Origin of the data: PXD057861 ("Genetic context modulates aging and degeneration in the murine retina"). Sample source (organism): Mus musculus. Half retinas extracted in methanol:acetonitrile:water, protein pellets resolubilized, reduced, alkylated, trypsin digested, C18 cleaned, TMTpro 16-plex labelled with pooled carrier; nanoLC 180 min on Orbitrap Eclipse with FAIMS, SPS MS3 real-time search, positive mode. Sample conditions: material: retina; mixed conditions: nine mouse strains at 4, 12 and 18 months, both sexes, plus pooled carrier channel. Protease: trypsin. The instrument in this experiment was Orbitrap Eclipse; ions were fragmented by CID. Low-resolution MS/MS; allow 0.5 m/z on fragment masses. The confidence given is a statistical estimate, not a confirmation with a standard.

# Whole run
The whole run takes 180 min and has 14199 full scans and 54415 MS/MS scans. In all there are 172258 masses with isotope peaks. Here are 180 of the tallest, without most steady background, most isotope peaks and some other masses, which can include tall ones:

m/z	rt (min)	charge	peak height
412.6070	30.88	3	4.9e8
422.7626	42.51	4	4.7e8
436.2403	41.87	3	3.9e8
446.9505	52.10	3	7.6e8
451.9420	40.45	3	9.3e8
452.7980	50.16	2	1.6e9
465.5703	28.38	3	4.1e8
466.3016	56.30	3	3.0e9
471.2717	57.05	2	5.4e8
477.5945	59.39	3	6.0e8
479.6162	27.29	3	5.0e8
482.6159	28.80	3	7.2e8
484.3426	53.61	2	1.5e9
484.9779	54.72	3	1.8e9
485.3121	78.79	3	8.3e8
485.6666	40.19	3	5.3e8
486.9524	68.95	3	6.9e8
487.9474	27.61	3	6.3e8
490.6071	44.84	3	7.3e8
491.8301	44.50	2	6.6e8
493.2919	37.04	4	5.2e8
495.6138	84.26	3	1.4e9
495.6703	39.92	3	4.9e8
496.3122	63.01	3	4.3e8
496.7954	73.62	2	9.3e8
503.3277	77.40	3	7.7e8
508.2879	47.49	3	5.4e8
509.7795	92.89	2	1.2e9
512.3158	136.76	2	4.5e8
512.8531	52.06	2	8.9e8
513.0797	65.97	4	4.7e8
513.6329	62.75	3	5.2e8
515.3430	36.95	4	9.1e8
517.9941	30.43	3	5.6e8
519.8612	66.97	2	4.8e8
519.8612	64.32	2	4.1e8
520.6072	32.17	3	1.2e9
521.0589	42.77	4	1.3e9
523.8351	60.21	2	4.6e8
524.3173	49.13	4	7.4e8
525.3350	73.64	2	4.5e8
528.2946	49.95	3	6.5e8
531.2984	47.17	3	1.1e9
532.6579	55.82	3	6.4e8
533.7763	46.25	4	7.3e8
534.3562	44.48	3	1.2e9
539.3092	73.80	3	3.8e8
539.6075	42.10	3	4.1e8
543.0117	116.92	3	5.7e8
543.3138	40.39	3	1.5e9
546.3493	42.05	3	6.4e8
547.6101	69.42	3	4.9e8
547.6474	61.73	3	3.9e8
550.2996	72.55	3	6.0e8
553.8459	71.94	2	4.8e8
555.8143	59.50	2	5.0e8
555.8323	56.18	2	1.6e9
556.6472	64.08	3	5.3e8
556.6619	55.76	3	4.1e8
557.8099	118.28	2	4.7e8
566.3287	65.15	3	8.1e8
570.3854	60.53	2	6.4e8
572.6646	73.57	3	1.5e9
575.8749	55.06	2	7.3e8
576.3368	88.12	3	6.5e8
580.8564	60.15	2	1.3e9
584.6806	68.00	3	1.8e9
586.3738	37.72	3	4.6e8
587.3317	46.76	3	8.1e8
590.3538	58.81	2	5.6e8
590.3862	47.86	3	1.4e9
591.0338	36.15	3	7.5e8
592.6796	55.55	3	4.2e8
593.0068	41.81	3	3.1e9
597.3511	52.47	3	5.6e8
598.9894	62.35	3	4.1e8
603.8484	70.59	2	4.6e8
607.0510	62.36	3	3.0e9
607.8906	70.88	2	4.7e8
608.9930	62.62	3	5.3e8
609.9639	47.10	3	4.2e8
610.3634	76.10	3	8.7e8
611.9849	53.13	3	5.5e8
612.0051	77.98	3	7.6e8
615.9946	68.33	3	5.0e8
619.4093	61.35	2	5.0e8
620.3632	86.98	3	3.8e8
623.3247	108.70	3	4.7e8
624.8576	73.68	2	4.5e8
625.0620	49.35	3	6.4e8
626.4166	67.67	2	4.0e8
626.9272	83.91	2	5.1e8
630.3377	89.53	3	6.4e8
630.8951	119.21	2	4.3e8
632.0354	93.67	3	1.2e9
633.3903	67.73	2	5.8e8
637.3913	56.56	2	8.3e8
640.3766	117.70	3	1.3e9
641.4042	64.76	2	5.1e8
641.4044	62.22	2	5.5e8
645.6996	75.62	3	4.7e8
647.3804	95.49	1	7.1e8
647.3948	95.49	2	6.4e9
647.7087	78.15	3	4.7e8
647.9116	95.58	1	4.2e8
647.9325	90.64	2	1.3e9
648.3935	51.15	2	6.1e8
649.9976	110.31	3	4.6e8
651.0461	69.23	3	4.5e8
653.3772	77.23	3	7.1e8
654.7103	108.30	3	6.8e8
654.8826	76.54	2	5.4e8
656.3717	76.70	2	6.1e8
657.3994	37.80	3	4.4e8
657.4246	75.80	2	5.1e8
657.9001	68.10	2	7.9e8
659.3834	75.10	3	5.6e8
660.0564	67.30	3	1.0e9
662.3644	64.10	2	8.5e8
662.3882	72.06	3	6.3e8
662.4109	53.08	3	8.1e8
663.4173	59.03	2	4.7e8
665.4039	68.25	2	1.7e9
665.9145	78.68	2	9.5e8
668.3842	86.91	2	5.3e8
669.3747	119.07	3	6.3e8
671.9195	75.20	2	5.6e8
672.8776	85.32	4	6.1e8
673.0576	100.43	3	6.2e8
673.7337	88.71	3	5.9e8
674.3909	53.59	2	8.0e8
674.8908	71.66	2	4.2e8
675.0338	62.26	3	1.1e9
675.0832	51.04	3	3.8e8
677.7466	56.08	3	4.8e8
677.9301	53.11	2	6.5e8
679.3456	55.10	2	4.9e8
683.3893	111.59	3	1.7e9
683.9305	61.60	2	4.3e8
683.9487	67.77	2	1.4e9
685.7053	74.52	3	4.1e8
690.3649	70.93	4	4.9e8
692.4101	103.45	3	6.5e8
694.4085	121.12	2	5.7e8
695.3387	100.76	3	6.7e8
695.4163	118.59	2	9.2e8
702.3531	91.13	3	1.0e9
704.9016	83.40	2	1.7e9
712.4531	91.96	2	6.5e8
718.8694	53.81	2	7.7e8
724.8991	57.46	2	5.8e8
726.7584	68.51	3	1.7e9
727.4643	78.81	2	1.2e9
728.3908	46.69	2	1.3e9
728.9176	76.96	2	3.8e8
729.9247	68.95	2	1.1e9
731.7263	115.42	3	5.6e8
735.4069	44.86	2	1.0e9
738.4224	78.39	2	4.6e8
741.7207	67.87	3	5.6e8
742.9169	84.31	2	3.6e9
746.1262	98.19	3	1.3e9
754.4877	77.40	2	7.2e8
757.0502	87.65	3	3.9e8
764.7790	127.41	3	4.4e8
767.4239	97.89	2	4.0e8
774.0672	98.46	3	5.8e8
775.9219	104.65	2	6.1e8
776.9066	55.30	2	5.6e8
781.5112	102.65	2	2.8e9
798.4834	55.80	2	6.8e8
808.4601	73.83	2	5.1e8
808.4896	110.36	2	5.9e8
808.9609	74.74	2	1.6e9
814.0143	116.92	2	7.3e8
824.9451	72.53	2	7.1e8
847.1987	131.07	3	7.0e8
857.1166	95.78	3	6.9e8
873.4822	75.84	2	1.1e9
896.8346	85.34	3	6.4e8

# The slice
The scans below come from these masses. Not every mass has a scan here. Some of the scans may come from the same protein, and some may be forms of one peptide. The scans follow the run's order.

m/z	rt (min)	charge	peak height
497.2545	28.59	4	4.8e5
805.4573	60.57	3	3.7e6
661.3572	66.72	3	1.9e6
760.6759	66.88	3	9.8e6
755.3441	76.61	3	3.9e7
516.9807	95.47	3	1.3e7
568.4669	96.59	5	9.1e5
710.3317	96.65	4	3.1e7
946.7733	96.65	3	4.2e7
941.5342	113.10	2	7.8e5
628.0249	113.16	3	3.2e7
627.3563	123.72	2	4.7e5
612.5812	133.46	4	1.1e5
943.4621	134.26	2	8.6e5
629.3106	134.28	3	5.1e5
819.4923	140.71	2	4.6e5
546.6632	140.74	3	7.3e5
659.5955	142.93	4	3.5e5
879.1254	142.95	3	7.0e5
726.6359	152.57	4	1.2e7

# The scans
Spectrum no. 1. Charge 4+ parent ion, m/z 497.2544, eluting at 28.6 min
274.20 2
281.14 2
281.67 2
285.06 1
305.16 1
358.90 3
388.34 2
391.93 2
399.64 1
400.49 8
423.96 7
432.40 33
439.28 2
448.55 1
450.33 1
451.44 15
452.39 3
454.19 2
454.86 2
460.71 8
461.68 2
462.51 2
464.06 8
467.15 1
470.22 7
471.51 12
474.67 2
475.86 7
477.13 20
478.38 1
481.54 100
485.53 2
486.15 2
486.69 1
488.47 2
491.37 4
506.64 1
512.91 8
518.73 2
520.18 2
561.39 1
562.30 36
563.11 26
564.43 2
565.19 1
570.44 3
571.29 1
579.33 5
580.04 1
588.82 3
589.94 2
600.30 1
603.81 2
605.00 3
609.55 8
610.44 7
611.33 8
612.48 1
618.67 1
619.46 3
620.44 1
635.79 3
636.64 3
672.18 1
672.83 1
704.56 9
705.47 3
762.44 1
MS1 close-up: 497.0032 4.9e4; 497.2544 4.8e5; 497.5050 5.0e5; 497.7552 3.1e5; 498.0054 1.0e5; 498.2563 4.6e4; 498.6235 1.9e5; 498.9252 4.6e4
Plausible peptides:
- (+304.21)-RQC(+57.02)M(+15.99)QDMHQK(+304.21) (highly likely)
- (+304.21)-RQC(+57.02)MQDM(+15.99)HQK(+304.21) (less likely)
Too few site-determining ions to place the modification firmly.
From: Phosducin (Pdc, Q9QW08)
Interpreted peaks for the leading candidate:
451.44 → y1
452.39 → y1 isotope
481.54 → y5 2+
570.44 → b6 2+
579.33 → y2
619.46 → y7 2+
635.79 → b7 2+
704.56 → b8 2+

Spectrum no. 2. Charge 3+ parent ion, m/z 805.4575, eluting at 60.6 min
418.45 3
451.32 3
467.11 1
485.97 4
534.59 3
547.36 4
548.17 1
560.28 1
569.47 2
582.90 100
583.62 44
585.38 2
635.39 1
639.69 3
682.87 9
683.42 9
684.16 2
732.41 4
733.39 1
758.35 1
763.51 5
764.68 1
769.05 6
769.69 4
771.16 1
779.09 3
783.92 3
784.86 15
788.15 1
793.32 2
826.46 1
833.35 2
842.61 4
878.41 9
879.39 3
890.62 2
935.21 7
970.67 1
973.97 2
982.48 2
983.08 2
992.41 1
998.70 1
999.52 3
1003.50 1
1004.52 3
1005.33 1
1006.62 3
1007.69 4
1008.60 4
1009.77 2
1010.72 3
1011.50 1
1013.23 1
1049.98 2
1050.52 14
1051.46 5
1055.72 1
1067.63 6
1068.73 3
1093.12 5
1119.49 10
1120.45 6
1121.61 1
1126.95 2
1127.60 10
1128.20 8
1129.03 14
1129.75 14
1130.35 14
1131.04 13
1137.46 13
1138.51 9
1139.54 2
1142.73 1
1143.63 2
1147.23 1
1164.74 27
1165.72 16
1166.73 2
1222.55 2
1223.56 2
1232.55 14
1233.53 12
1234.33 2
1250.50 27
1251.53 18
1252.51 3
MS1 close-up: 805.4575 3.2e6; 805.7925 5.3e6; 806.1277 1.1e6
Plausible peptides:
- (+304.21)-LESEDGDSIPPSK(+304.21)K(+304.21) (almost certain)
From: Phosducin (Pdc, Q9QW08)
Interpreted peaks:
451.32 → y1
485.97 → y3 2+
547.36 → b2
548.17 → b2 isotope
582.90 → y5 2+
683.42 → y7 2+
769.05 → y9 2+
878.41 → b5
879.39 → b5 isotope
1050.52 → b7
1051.46 → b7 isotope
1067.63 → y4
1068.73 → y4 isotope
1119.49 → b8-H2O
1120.45 → b8-H2O isotope
1137.46 → b8
1138.51 → b8 isotope
1164.74 → y5
1165.72 → y5 isotope
1232.55 → b9-H2O
1233.53 → b9-H2O isotope
1250.50 → b9
1251.53 → b9 isotope

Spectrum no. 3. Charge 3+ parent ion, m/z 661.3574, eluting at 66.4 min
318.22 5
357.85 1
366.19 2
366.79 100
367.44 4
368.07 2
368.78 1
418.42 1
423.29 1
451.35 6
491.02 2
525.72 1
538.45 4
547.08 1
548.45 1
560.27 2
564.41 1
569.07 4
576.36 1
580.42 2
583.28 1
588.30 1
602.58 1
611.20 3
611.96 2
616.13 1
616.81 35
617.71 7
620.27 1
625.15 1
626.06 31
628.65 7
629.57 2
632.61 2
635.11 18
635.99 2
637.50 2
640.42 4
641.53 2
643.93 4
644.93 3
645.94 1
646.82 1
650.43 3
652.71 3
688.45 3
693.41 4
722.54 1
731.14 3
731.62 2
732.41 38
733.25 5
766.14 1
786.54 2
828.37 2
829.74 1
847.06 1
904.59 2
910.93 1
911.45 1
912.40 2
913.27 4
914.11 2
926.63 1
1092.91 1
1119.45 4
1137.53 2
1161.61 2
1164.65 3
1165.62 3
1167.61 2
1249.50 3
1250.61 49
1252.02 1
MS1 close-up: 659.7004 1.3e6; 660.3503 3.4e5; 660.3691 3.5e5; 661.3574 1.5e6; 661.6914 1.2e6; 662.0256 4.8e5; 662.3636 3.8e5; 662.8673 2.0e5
Compared with scan 2, the neutral mass is about 432.30 Da lighter. Recurring here: scan 2's b9 and y1. Shifted by that mass, divided by the ion's charge: scan 2's y4 to 635.11 (y3 here), y5 to 732.41 (y4 here), y5 2+ to 366.79 (y4 2+ here).
Plausible peptides:
- (+304.21)-LESEDGDSIPPSK(+304.21) (almost certain)
From: Phosducin (Pdc, Q9QW08)
Interpreted peaks:
366.79 → y4 2+
451.35 → y1
538.45 → y2
616.81 → b9-H2O 2+
626.06 → b9 2+
635.11 → y3
635.99 → y3 isotope
732.41 → y4
733.25 → y4 isotope
1119.45 → b8-H2O
1250.61 → b9

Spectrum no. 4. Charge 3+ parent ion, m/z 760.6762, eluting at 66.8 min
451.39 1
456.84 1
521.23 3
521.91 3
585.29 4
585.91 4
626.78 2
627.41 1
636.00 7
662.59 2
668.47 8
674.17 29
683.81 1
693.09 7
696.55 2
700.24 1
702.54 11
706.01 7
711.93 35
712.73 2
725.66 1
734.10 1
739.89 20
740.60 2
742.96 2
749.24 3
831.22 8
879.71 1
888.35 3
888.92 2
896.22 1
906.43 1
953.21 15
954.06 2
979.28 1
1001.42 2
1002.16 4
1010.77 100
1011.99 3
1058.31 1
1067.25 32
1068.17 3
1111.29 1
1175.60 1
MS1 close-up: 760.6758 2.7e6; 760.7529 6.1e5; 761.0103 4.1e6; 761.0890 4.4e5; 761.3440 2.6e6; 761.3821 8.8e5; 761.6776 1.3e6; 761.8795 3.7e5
Plausible peptides:
- (+304.21)-EIHDLEQTNM(+15.99)EDEDIE (almost certain)
From: Phosducin (Pdc, Q9QW08)
Interpreted peaks:
521.23 → b6 2+
585.29 → b7 2+
626.78 → b8-H2O 2+
636.00 → b8 2+
693.09 → b9 2+
749.24 → y6
831.22 → b11 2+
888.35 → b12 2+
953.21 → b13 2+
1010.77 → b14 2+
1067.25 → b15 2+

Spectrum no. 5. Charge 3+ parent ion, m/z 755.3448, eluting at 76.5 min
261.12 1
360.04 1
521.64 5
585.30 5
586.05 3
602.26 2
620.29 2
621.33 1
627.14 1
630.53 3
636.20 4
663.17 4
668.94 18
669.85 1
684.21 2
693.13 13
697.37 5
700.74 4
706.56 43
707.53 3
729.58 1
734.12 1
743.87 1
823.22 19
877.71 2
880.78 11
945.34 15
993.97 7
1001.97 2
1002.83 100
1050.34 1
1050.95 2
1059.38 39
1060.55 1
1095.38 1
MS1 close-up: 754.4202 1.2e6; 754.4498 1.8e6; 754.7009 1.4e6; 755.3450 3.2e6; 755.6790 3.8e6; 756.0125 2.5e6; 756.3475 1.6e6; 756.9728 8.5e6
Against scan 4, the neutral mass is about 15.99 Da lighter. The peaks in common include that scan's b7 2+, b8 2+ and b9 2+. Moved by the same mass, divided by the ion's charge: that scan's b11 2+ to 823.22, b12 2+ to 880.78, b13 2+ to 945.34, b14 2+ to 1002.83, b15 2+ to 1059.38.
Plausible peptides:
- (+304.21)-EIHDLEQTNMEDEDIE (almost certain)
From: Phosducin (Pdc, Q9QW08)
Interpreted peaks:
585.30 → b7 2+
620.29 → y5
636.20 → b8 2+
693.13 → b9 2+
823.22 → b11 2+
880.78 → b12 2+
945.34 → b13 2+
1002.83 → b14 2+
1059.38 → b15 2+
1095.38 → y9

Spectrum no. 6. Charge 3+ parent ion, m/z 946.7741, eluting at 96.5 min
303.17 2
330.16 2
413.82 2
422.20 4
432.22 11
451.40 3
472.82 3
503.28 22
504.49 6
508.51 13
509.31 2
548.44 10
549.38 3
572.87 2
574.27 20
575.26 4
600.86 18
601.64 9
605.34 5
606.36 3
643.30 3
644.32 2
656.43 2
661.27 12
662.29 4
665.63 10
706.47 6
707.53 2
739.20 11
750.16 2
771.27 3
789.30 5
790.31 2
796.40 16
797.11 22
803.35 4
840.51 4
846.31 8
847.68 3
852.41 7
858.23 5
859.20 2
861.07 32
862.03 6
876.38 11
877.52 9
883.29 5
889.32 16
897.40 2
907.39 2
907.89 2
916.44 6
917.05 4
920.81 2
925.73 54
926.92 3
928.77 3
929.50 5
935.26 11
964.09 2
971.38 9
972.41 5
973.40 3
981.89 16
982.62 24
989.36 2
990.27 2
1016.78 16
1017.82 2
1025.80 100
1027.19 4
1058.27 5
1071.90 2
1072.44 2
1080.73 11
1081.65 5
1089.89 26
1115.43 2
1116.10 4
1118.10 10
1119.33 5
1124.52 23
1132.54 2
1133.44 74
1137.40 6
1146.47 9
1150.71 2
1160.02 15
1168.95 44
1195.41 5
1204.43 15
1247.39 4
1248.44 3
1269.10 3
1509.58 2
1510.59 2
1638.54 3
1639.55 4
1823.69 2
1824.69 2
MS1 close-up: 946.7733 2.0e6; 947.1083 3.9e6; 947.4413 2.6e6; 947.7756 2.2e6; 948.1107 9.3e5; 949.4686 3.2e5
Plausible peptides:
- (+42.01)-MEEAASQSLEEDFEGQATHTGPK(+304.21) (almost certain)
From: Phosducin (Pdc, Q9QW08)
Interpreted peaks:
303.17 → b2
432.22 → b3
451.40 → y1
472.82 → y6 2+
503.28 → b4
508.51 → y7 2+
548.44 → y2
549.38 → y2 isotope
574.27 → b5
575.26 → b5 isotope
600.86 → y9 2+
605.34 → y3
643.30 → b6-H2O
644.32 → b6-H2O isotope
661.27 → b6
662.29 → b6 isotope
665.63 → y10 2+
706.47 → y4
707.53 → y4 isotope
739.20 → y11 2+
771.27 → b7-H2O
789.30 → b7
790.31 → b7 isotope
796.40 → y12 2+
861.07 → y13 2+
876.38 → b8
889.32 → y22 3+
916.44 → y14-H2O 2+
925.73 → y14 2+
971.38 → b9-H2O
981.89 → y15 2+
1016.78 → y16-H2O 2+
1025.80 → y16 2+
1080.73 → y17-H2O 2+
1089.89 → y17 2+
1133.44 → y18 2+
1146.47 → b21 2+
1168.95 → y19 2+
1204.43 → y20 2+
1509.58 → b13
1510.59 → b13 isotope
1638.54 → b14
1823.69 → b16

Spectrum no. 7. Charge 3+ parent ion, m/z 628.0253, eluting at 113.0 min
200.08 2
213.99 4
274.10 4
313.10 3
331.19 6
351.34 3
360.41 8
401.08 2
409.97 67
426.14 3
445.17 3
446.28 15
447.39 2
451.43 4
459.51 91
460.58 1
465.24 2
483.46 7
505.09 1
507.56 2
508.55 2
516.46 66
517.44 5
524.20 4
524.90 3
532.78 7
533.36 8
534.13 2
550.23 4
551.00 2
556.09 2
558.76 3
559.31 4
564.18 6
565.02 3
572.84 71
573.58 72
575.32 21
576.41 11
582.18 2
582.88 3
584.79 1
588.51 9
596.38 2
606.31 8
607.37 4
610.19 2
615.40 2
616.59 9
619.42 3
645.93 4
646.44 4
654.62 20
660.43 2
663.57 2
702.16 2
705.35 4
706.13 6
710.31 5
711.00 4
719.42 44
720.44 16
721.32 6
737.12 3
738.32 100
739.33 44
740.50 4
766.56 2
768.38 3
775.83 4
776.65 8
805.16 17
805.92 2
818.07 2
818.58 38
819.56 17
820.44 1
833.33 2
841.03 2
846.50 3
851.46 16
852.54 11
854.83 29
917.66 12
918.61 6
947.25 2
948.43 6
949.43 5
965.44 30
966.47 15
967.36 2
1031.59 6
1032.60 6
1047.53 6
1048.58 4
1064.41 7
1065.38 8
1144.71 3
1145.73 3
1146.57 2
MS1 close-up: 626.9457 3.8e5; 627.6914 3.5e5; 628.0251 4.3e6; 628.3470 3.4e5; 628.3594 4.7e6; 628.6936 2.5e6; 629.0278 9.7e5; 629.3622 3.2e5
Plausible peptides:
- (+304.21)-VTTIVVNIYEDGVR (almost certain)
From: Phosducin (Pdc, Q9QW08)
Interpreted peaks:
331.19 → y3
409.97 → b5 2+
446.28 → y4
447.39 → y4 isotope
459.51 → b6 2+
483.46 → y8 2+
516.46 → b7 2+
532.78 → y9 2+
572.84 → b8 2+
575.32 → y5
576.41 → y5 isotope
606.31 → b3
654.62 → b9 2+
719.42 → b4 or b10 2+
738.32 → y6
739.33 → y6 isotope
805.16 → b12 2+
818.58 → b5
819.56 → b5 isotope
851.46 → y7
852.54 → y7 isotope
854.83 → b13 2+
917.66 → b6
918.61 → b6 isotope
965.44 → y8
966.47 → y8 isotope
1031.59 → b7
1144.71 → b8

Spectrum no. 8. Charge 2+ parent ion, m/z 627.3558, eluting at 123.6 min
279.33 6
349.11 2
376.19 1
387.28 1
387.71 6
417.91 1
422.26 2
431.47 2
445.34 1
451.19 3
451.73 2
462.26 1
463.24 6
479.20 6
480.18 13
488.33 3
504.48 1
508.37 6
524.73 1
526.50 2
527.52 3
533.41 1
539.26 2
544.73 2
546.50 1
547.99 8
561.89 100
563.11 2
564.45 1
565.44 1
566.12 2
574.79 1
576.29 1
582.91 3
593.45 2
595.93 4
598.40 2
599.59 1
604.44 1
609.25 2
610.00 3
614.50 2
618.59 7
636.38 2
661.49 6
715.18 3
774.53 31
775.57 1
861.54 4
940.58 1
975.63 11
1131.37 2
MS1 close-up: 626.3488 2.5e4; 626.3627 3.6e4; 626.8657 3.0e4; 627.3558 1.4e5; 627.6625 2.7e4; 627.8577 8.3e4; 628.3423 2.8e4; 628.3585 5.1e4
Plausible peptides:
- (+304.21)-GGELISNFI (almost certain)
From: Phosducin (Pdc, Q9QW08)
Interpreted peaks:
279.33 → y2
463.24 → y4-NH3
480.18 → y4
593.45 → y5
618.59 → precursor-H2O 2+
661.49 → b4
774.53 → b5
775.57 → b5 isotope
861.54 → b6
975.63 → b7

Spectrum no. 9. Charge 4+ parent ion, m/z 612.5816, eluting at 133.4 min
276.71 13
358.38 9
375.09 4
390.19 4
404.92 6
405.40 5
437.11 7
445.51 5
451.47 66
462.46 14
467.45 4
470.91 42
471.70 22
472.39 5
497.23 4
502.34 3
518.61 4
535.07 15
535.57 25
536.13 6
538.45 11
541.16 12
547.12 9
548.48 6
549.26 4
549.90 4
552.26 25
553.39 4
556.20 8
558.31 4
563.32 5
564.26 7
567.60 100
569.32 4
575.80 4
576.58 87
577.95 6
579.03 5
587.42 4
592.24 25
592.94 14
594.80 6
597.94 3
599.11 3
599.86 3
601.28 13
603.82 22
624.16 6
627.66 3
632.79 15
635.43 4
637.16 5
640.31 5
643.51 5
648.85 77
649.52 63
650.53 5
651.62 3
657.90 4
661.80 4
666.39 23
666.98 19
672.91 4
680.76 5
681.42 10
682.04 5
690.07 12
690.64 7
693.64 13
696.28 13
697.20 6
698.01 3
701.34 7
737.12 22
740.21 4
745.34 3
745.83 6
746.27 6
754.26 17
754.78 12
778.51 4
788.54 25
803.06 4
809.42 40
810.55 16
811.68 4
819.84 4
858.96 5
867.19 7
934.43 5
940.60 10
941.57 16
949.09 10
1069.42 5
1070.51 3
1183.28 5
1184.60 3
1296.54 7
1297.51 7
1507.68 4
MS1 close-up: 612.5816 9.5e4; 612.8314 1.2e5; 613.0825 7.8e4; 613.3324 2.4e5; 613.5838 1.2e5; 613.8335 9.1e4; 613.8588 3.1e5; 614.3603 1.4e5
Plausible peptides:
- (+304.21)-FEDLMENLPLPEYTK(+304.21) (almost certain)
From: Lysine-specific demethylase 3B (Kdm3b, Q6ZPY7)
Interpreted peaks:
276.71 → y2 2+
358.38 → y3 2+
451.47 → y1
470.91 → b5 2+
552.26 → y2
563.32 → b2-H2O
567.60 → y7-H2O 2+
576.58 → y7 2+
592.24 → b7 2+
632.79 → y8 2+
648.85 → b8 2+
690.07 → y9 2+
696.28 → b3
697.20 → b3 isotope
754.78 → y10 2+
809.42 → b4
810.55 → b4 isotope
940.60 → b5
941.57 → y5
1069.42 → b6
1070.51 → b6 isotope
1296.54 → b8
1297.51 → b8 isotope

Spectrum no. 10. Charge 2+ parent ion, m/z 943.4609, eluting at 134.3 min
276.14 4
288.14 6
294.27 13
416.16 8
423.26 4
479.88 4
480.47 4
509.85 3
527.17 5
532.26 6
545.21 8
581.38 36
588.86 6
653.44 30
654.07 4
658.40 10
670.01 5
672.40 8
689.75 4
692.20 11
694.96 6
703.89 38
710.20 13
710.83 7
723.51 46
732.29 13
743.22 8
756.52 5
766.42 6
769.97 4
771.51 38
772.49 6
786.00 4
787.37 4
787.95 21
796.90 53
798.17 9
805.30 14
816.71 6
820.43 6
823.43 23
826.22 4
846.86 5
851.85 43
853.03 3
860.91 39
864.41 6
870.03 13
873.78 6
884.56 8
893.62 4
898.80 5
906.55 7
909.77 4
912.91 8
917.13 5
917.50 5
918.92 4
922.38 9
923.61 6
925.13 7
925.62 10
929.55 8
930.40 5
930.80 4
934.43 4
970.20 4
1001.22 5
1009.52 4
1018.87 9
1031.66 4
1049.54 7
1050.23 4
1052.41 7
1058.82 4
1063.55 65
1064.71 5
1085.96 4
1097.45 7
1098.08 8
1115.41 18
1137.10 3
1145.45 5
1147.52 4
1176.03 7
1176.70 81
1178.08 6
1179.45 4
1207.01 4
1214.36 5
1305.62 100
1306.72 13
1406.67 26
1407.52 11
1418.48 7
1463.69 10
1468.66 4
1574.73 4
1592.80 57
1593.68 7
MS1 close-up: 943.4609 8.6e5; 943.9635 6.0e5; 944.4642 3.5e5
Plausible peptides:
- (+304.21)-YGFVYELETGEQF (almost certain)
From: Phosducin (Pdc, Q9QW08)
Interpreted peaks:
276.14 → y2-H2O
294.27 → y2
423.26 → y3
581.38 → y5
672.40 → b3
692.20 → y6-H2O
710.20 → y6
771.51 → b4
772.49 → b4 isotope
805.30 → y7-H2O
823.43 → y7
906.55 → a5
1063.55 → b6
1064.71 → b6 isotope
1097.45 → y9-H2O
1115.41 → y9
1176.70 → b7
1305.62 → b8
1306.72 → b8 isotope
1406.67 → b9
1407.52 → b9 isotope
1463.69 → b10
1574.73 → b11-H2O
1592.80 → b11
1593.68 → b11 isotope

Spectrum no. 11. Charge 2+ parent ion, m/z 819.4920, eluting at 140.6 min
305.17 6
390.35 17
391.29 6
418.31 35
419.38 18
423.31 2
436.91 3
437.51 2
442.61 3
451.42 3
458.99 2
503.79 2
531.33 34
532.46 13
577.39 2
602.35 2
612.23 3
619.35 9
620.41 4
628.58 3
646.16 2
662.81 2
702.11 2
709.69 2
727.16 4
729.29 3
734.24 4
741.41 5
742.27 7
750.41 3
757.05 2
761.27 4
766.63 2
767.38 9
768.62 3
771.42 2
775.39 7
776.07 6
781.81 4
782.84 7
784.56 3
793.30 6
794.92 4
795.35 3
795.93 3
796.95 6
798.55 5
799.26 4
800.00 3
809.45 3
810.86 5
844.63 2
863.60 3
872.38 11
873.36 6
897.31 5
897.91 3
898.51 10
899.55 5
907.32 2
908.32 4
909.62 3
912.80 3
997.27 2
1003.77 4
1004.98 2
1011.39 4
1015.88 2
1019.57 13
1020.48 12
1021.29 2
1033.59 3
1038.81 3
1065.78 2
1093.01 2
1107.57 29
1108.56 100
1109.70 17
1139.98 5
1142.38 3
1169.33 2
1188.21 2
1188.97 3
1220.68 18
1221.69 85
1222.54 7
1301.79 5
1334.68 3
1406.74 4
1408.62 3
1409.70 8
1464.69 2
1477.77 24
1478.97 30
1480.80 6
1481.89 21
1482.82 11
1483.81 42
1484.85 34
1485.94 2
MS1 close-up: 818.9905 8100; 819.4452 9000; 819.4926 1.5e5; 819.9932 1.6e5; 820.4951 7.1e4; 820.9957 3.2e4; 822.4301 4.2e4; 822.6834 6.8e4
Plausible peptides:
- (+304.21)-ILPIMFPALYR (almost certain)
From: Serine/threonine-protein phosphatase 2A 56 kDa regulatory subunit (Ppp2r5d, Q7TNL5)
Interpreted peaks:
390.35 → a1
418.31 → b1
531.33 → b2
532.46 → b2 isotope
619.35 → y5
620.41 → y5 isotope
741.41 → b4
872.38 → b5
873.36 → b5 isotope
1019.57 → b6
1107.57 → y9
1220.68 → y10

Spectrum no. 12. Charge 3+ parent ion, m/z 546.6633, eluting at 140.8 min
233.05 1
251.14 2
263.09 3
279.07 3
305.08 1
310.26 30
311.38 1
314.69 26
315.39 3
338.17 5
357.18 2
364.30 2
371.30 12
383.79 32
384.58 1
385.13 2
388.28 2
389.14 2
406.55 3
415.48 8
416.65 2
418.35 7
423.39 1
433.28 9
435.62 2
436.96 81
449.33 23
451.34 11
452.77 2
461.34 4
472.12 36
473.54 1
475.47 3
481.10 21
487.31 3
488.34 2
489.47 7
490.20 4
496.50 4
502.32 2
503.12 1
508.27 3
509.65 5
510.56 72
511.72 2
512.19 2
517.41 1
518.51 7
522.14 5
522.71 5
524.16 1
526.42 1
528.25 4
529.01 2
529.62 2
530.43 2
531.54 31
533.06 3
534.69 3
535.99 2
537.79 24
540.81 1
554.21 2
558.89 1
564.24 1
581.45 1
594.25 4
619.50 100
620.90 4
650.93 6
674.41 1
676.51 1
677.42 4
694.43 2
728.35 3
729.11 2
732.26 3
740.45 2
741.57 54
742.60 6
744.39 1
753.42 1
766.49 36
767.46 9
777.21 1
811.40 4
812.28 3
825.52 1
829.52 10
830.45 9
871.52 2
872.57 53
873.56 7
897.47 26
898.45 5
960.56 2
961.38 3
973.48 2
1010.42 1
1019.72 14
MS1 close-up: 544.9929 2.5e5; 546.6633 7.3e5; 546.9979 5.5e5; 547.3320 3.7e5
Same neutral mass as scan 11, in a different charge state and at about the same time. Shared peaks include scan 11's b1, b2, b4, b5, b6 and y5.
Plausible peptides:
- (+304.21)-ILPIMFPALYR (almost certain)
From: Serine/threonine-protein phosphatase 2A 56 kDa regulatory subunit (Ppp2r5d, Q7TNL5)
Interpreted peaks:
310.26 → y5 2+
314.69 → b3 2+
338.17 → y2
371.30 → b4 2+
383.79 → y6 2+
418.35 → b1
433.28 → y3-H2O
436.96 → b5 2+
449.33 → y7 2+
451.34 → y3
510.56 → b6 2+
531.54 → b2
619.50 → y5
650.93 → b9 2+
741.57 → b4
742.60 → b4 isotope
766.49 → y6
767.46 → y6 isotope
872.57 → b5
873.56 → b5 isotope
897.47 → y7
898.45 → y7 isotope
1019.72 → b6

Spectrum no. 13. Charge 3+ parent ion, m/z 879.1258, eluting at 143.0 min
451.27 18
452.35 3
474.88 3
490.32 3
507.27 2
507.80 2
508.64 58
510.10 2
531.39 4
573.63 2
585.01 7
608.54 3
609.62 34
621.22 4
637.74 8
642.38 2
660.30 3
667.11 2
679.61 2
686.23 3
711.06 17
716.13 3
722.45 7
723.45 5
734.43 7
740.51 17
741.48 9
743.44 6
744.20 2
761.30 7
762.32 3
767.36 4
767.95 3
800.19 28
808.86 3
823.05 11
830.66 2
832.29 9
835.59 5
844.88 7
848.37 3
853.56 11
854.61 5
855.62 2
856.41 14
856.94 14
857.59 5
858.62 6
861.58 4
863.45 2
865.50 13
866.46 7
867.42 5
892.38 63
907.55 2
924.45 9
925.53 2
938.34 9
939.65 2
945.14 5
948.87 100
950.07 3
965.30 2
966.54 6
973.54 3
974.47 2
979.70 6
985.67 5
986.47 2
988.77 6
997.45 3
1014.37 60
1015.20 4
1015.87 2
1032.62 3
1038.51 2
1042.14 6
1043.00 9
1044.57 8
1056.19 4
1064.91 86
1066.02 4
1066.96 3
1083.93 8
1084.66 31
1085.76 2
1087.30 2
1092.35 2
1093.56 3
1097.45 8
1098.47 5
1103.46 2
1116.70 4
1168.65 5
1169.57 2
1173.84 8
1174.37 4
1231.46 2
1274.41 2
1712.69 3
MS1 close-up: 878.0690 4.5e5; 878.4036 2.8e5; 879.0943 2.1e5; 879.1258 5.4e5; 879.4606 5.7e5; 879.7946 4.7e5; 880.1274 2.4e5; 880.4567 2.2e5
Plausible peptides:
- (+304.21)-ADC(+57.02)TITMADSDLLALMTGK(+304.21) (almost certain)
From: Sterol carrier protein 2 (Scp2, P32020)
Interpreted peaks:
451.27 → y1
452.35 → y1 isotope
508.64 → y2
609.62 → y3
642.38 → b9 2+
722.45 → y4-H2O
740.51 → y4
741.48 → y4 isotope
800.19 → b12 2+
853.56 → y5
854.61 → y5 isotope
856.41 → b13 2+
865.50 → b5
866.46 → b5 isotope
892.38 → b14 2+
924.45 → y6
925.53 → y6 isotope
948.87 → b15 2+
966.54 → b6
1014.37 → b16 2+
1064.91 → b17 2+
1083.93 → b18-H2O 2+
1097.45 → b7
1098.47 → b7 isotope
1168.65 → b8
1169.57 → b8 isotope

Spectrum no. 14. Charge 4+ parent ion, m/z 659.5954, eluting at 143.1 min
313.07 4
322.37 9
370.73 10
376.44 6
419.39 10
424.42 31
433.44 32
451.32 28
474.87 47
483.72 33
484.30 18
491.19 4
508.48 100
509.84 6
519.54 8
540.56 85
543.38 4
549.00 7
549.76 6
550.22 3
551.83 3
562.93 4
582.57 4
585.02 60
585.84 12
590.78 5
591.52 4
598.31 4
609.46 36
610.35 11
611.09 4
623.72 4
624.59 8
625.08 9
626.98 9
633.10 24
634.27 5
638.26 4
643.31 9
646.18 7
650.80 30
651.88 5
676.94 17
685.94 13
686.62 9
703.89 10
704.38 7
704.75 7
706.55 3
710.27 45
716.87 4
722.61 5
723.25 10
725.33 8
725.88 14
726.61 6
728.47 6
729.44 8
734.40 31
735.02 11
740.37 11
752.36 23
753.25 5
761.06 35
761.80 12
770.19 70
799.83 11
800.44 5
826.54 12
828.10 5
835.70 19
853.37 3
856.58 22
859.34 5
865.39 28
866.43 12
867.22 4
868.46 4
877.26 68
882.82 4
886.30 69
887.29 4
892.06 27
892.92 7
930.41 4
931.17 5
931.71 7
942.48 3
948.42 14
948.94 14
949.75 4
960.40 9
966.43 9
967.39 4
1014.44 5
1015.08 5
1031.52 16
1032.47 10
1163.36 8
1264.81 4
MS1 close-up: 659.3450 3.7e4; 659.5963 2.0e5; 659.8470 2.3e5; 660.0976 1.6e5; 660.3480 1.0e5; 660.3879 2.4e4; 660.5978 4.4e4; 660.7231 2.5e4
The same neutral mass as scan 13, at another charge and at about the same time. Recurring here: that scan's b13 2+, b14 2+, b15 2+, y1, y2, y3, y4 and y5.
Plausible peptides:
- (+304.21)-ADC(+57.02)TITMADSDLLALMTGK(+304.21) (almost certain)
From: Sterol carrier protein 2 (Scp2, P32020)
Interpreted peaks:
370.73 → y4 2+
433.44 → y1-H2O or b5 2+
451.32 → y1
491.19 → b2
508.48 → y2
585.02 → b8 2+
609.46 → y3
610.35 → y3 isotope
676.94 → y10 2+ or b10-H2O 2+
685.94 → b10 2+
740.37 → y4
752.36 → b4
753.25 → b4 isotope
770.19 → y12 2+
799.83 → b12 2+
826.54 → y13-H2O 2+
835.70 → y13 2+
853.37 → y5
856.58 → b13 2+
865.39 → b5
866.43 → b5 isotope
886.30 → y14 2+
892.06 → b14 2+
942.48 → y15 2+
948.94 → b15 2+
966.43 → b6
967.39 → b6 isotope

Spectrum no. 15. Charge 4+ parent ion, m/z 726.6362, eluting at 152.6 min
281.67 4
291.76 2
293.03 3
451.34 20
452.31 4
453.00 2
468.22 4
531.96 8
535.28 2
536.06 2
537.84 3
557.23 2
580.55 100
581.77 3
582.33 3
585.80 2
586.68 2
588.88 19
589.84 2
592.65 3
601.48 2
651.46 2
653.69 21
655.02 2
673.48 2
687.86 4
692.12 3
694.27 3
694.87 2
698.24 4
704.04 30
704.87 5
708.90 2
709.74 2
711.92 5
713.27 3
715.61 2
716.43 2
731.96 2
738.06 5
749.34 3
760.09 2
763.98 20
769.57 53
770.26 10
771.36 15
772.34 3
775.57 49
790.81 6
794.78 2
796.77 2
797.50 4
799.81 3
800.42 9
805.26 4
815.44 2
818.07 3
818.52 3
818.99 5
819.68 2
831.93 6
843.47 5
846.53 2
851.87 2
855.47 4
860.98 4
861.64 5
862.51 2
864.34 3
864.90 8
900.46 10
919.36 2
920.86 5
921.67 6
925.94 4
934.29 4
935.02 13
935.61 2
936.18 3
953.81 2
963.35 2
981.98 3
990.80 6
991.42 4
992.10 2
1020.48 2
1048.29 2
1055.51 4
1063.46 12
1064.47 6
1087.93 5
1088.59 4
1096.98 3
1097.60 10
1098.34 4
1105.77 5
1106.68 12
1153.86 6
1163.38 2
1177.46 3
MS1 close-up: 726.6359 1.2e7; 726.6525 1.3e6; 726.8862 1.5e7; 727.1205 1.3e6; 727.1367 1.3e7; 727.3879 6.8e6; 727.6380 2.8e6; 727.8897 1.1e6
Plausible peptides:
- (+304.21)-YGFVYELETGEQFLETIEK(+304.21) (almost certain)
From: Phosducin (Pdc, Q9QW08)
Interpreted peaks:
451.34 → y1
452.31 → y1 isotope
468.22 → b1
580.55 → y2
588.88 → b7 2+
704.04 → b9 2+
771.36 → b4
772.34 → b4 isotope
800.42 → y11 2+
864.90 → y12 2+
1063.46 → b6
1064.47 → b6 isotope

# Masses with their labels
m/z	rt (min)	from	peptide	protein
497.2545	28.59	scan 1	(+304.21)-RQC(+57.02)M(+15.99)QDMHQK(+304.21) (site uncertain)	Pdc
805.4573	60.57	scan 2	(+304.21)-LESEDGDSIPPSK(+304.21)K(+304.21)	Pdc
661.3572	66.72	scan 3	(+304.21)-LESEDGDSIPPSK(+304.21)	Pdc
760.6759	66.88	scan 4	(+304.21)-EIHDLEQTNM(+15.99)EDEDIE	Pdc
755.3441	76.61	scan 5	(+304.21)-EIHDLEQTNMEDEDIE	Pdc
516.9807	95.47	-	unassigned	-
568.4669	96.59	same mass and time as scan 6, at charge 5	(+42.01)-MEEAASQSLEEDFEGQATHTGPK(+304.21)	Pdc
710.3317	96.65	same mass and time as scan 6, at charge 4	(+42.01)-MEEAASQSLEEDFEGQATHTGPK(+304.21)	Pdc
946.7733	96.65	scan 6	(+42.01)-MEEAASQSLEEDFEGQATHTGPK(+304.21)	Pdc
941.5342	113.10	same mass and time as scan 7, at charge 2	(+304.21)-VTTIVVNIYEDGVR	Pdc
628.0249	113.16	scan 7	(+304.21)-VTTIVVNIYEDGVR	Pdc
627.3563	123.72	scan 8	(+304.21)-GGELISNFI	Pdc
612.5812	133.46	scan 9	(+304.21)-FEDLMENLPLPEYTK(+304.21)	Kdm3b
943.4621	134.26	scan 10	(+304.21)-YGFVYELETGEQF	Pdc
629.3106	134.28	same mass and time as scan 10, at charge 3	(+304.21)-YGFVYELETGEQF	Pdc
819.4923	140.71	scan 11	(+304.21)-ILPIMFPALYR	Ppp2r5d
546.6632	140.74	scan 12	(+304.21)-ILPIMFPALYR	Ppp2r5d
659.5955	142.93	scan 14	(+304.21)-ADC(+57.02)TITMADSDLLALMTGK(+304.21)	Scp2
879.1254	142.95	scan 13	(+304.21)-ADC(+57.02)TITMADSDLLALMTGK(+304.21)	Scp2
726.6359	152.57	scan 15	(+304.21)-YGFVYELETGEQFLETIEK(+304.21)	Pdc

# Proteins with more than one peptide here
- Scans 1, 2, 3, 4, 5, 6, 7, 8, 10 and 15: 9 peptides of Phosducin (Pdc, Q9QW08). These scans cover residues 1-23, 34-47, 93-102, 109-127, 131-144, 192-200 and 229-244 of its 244 residues.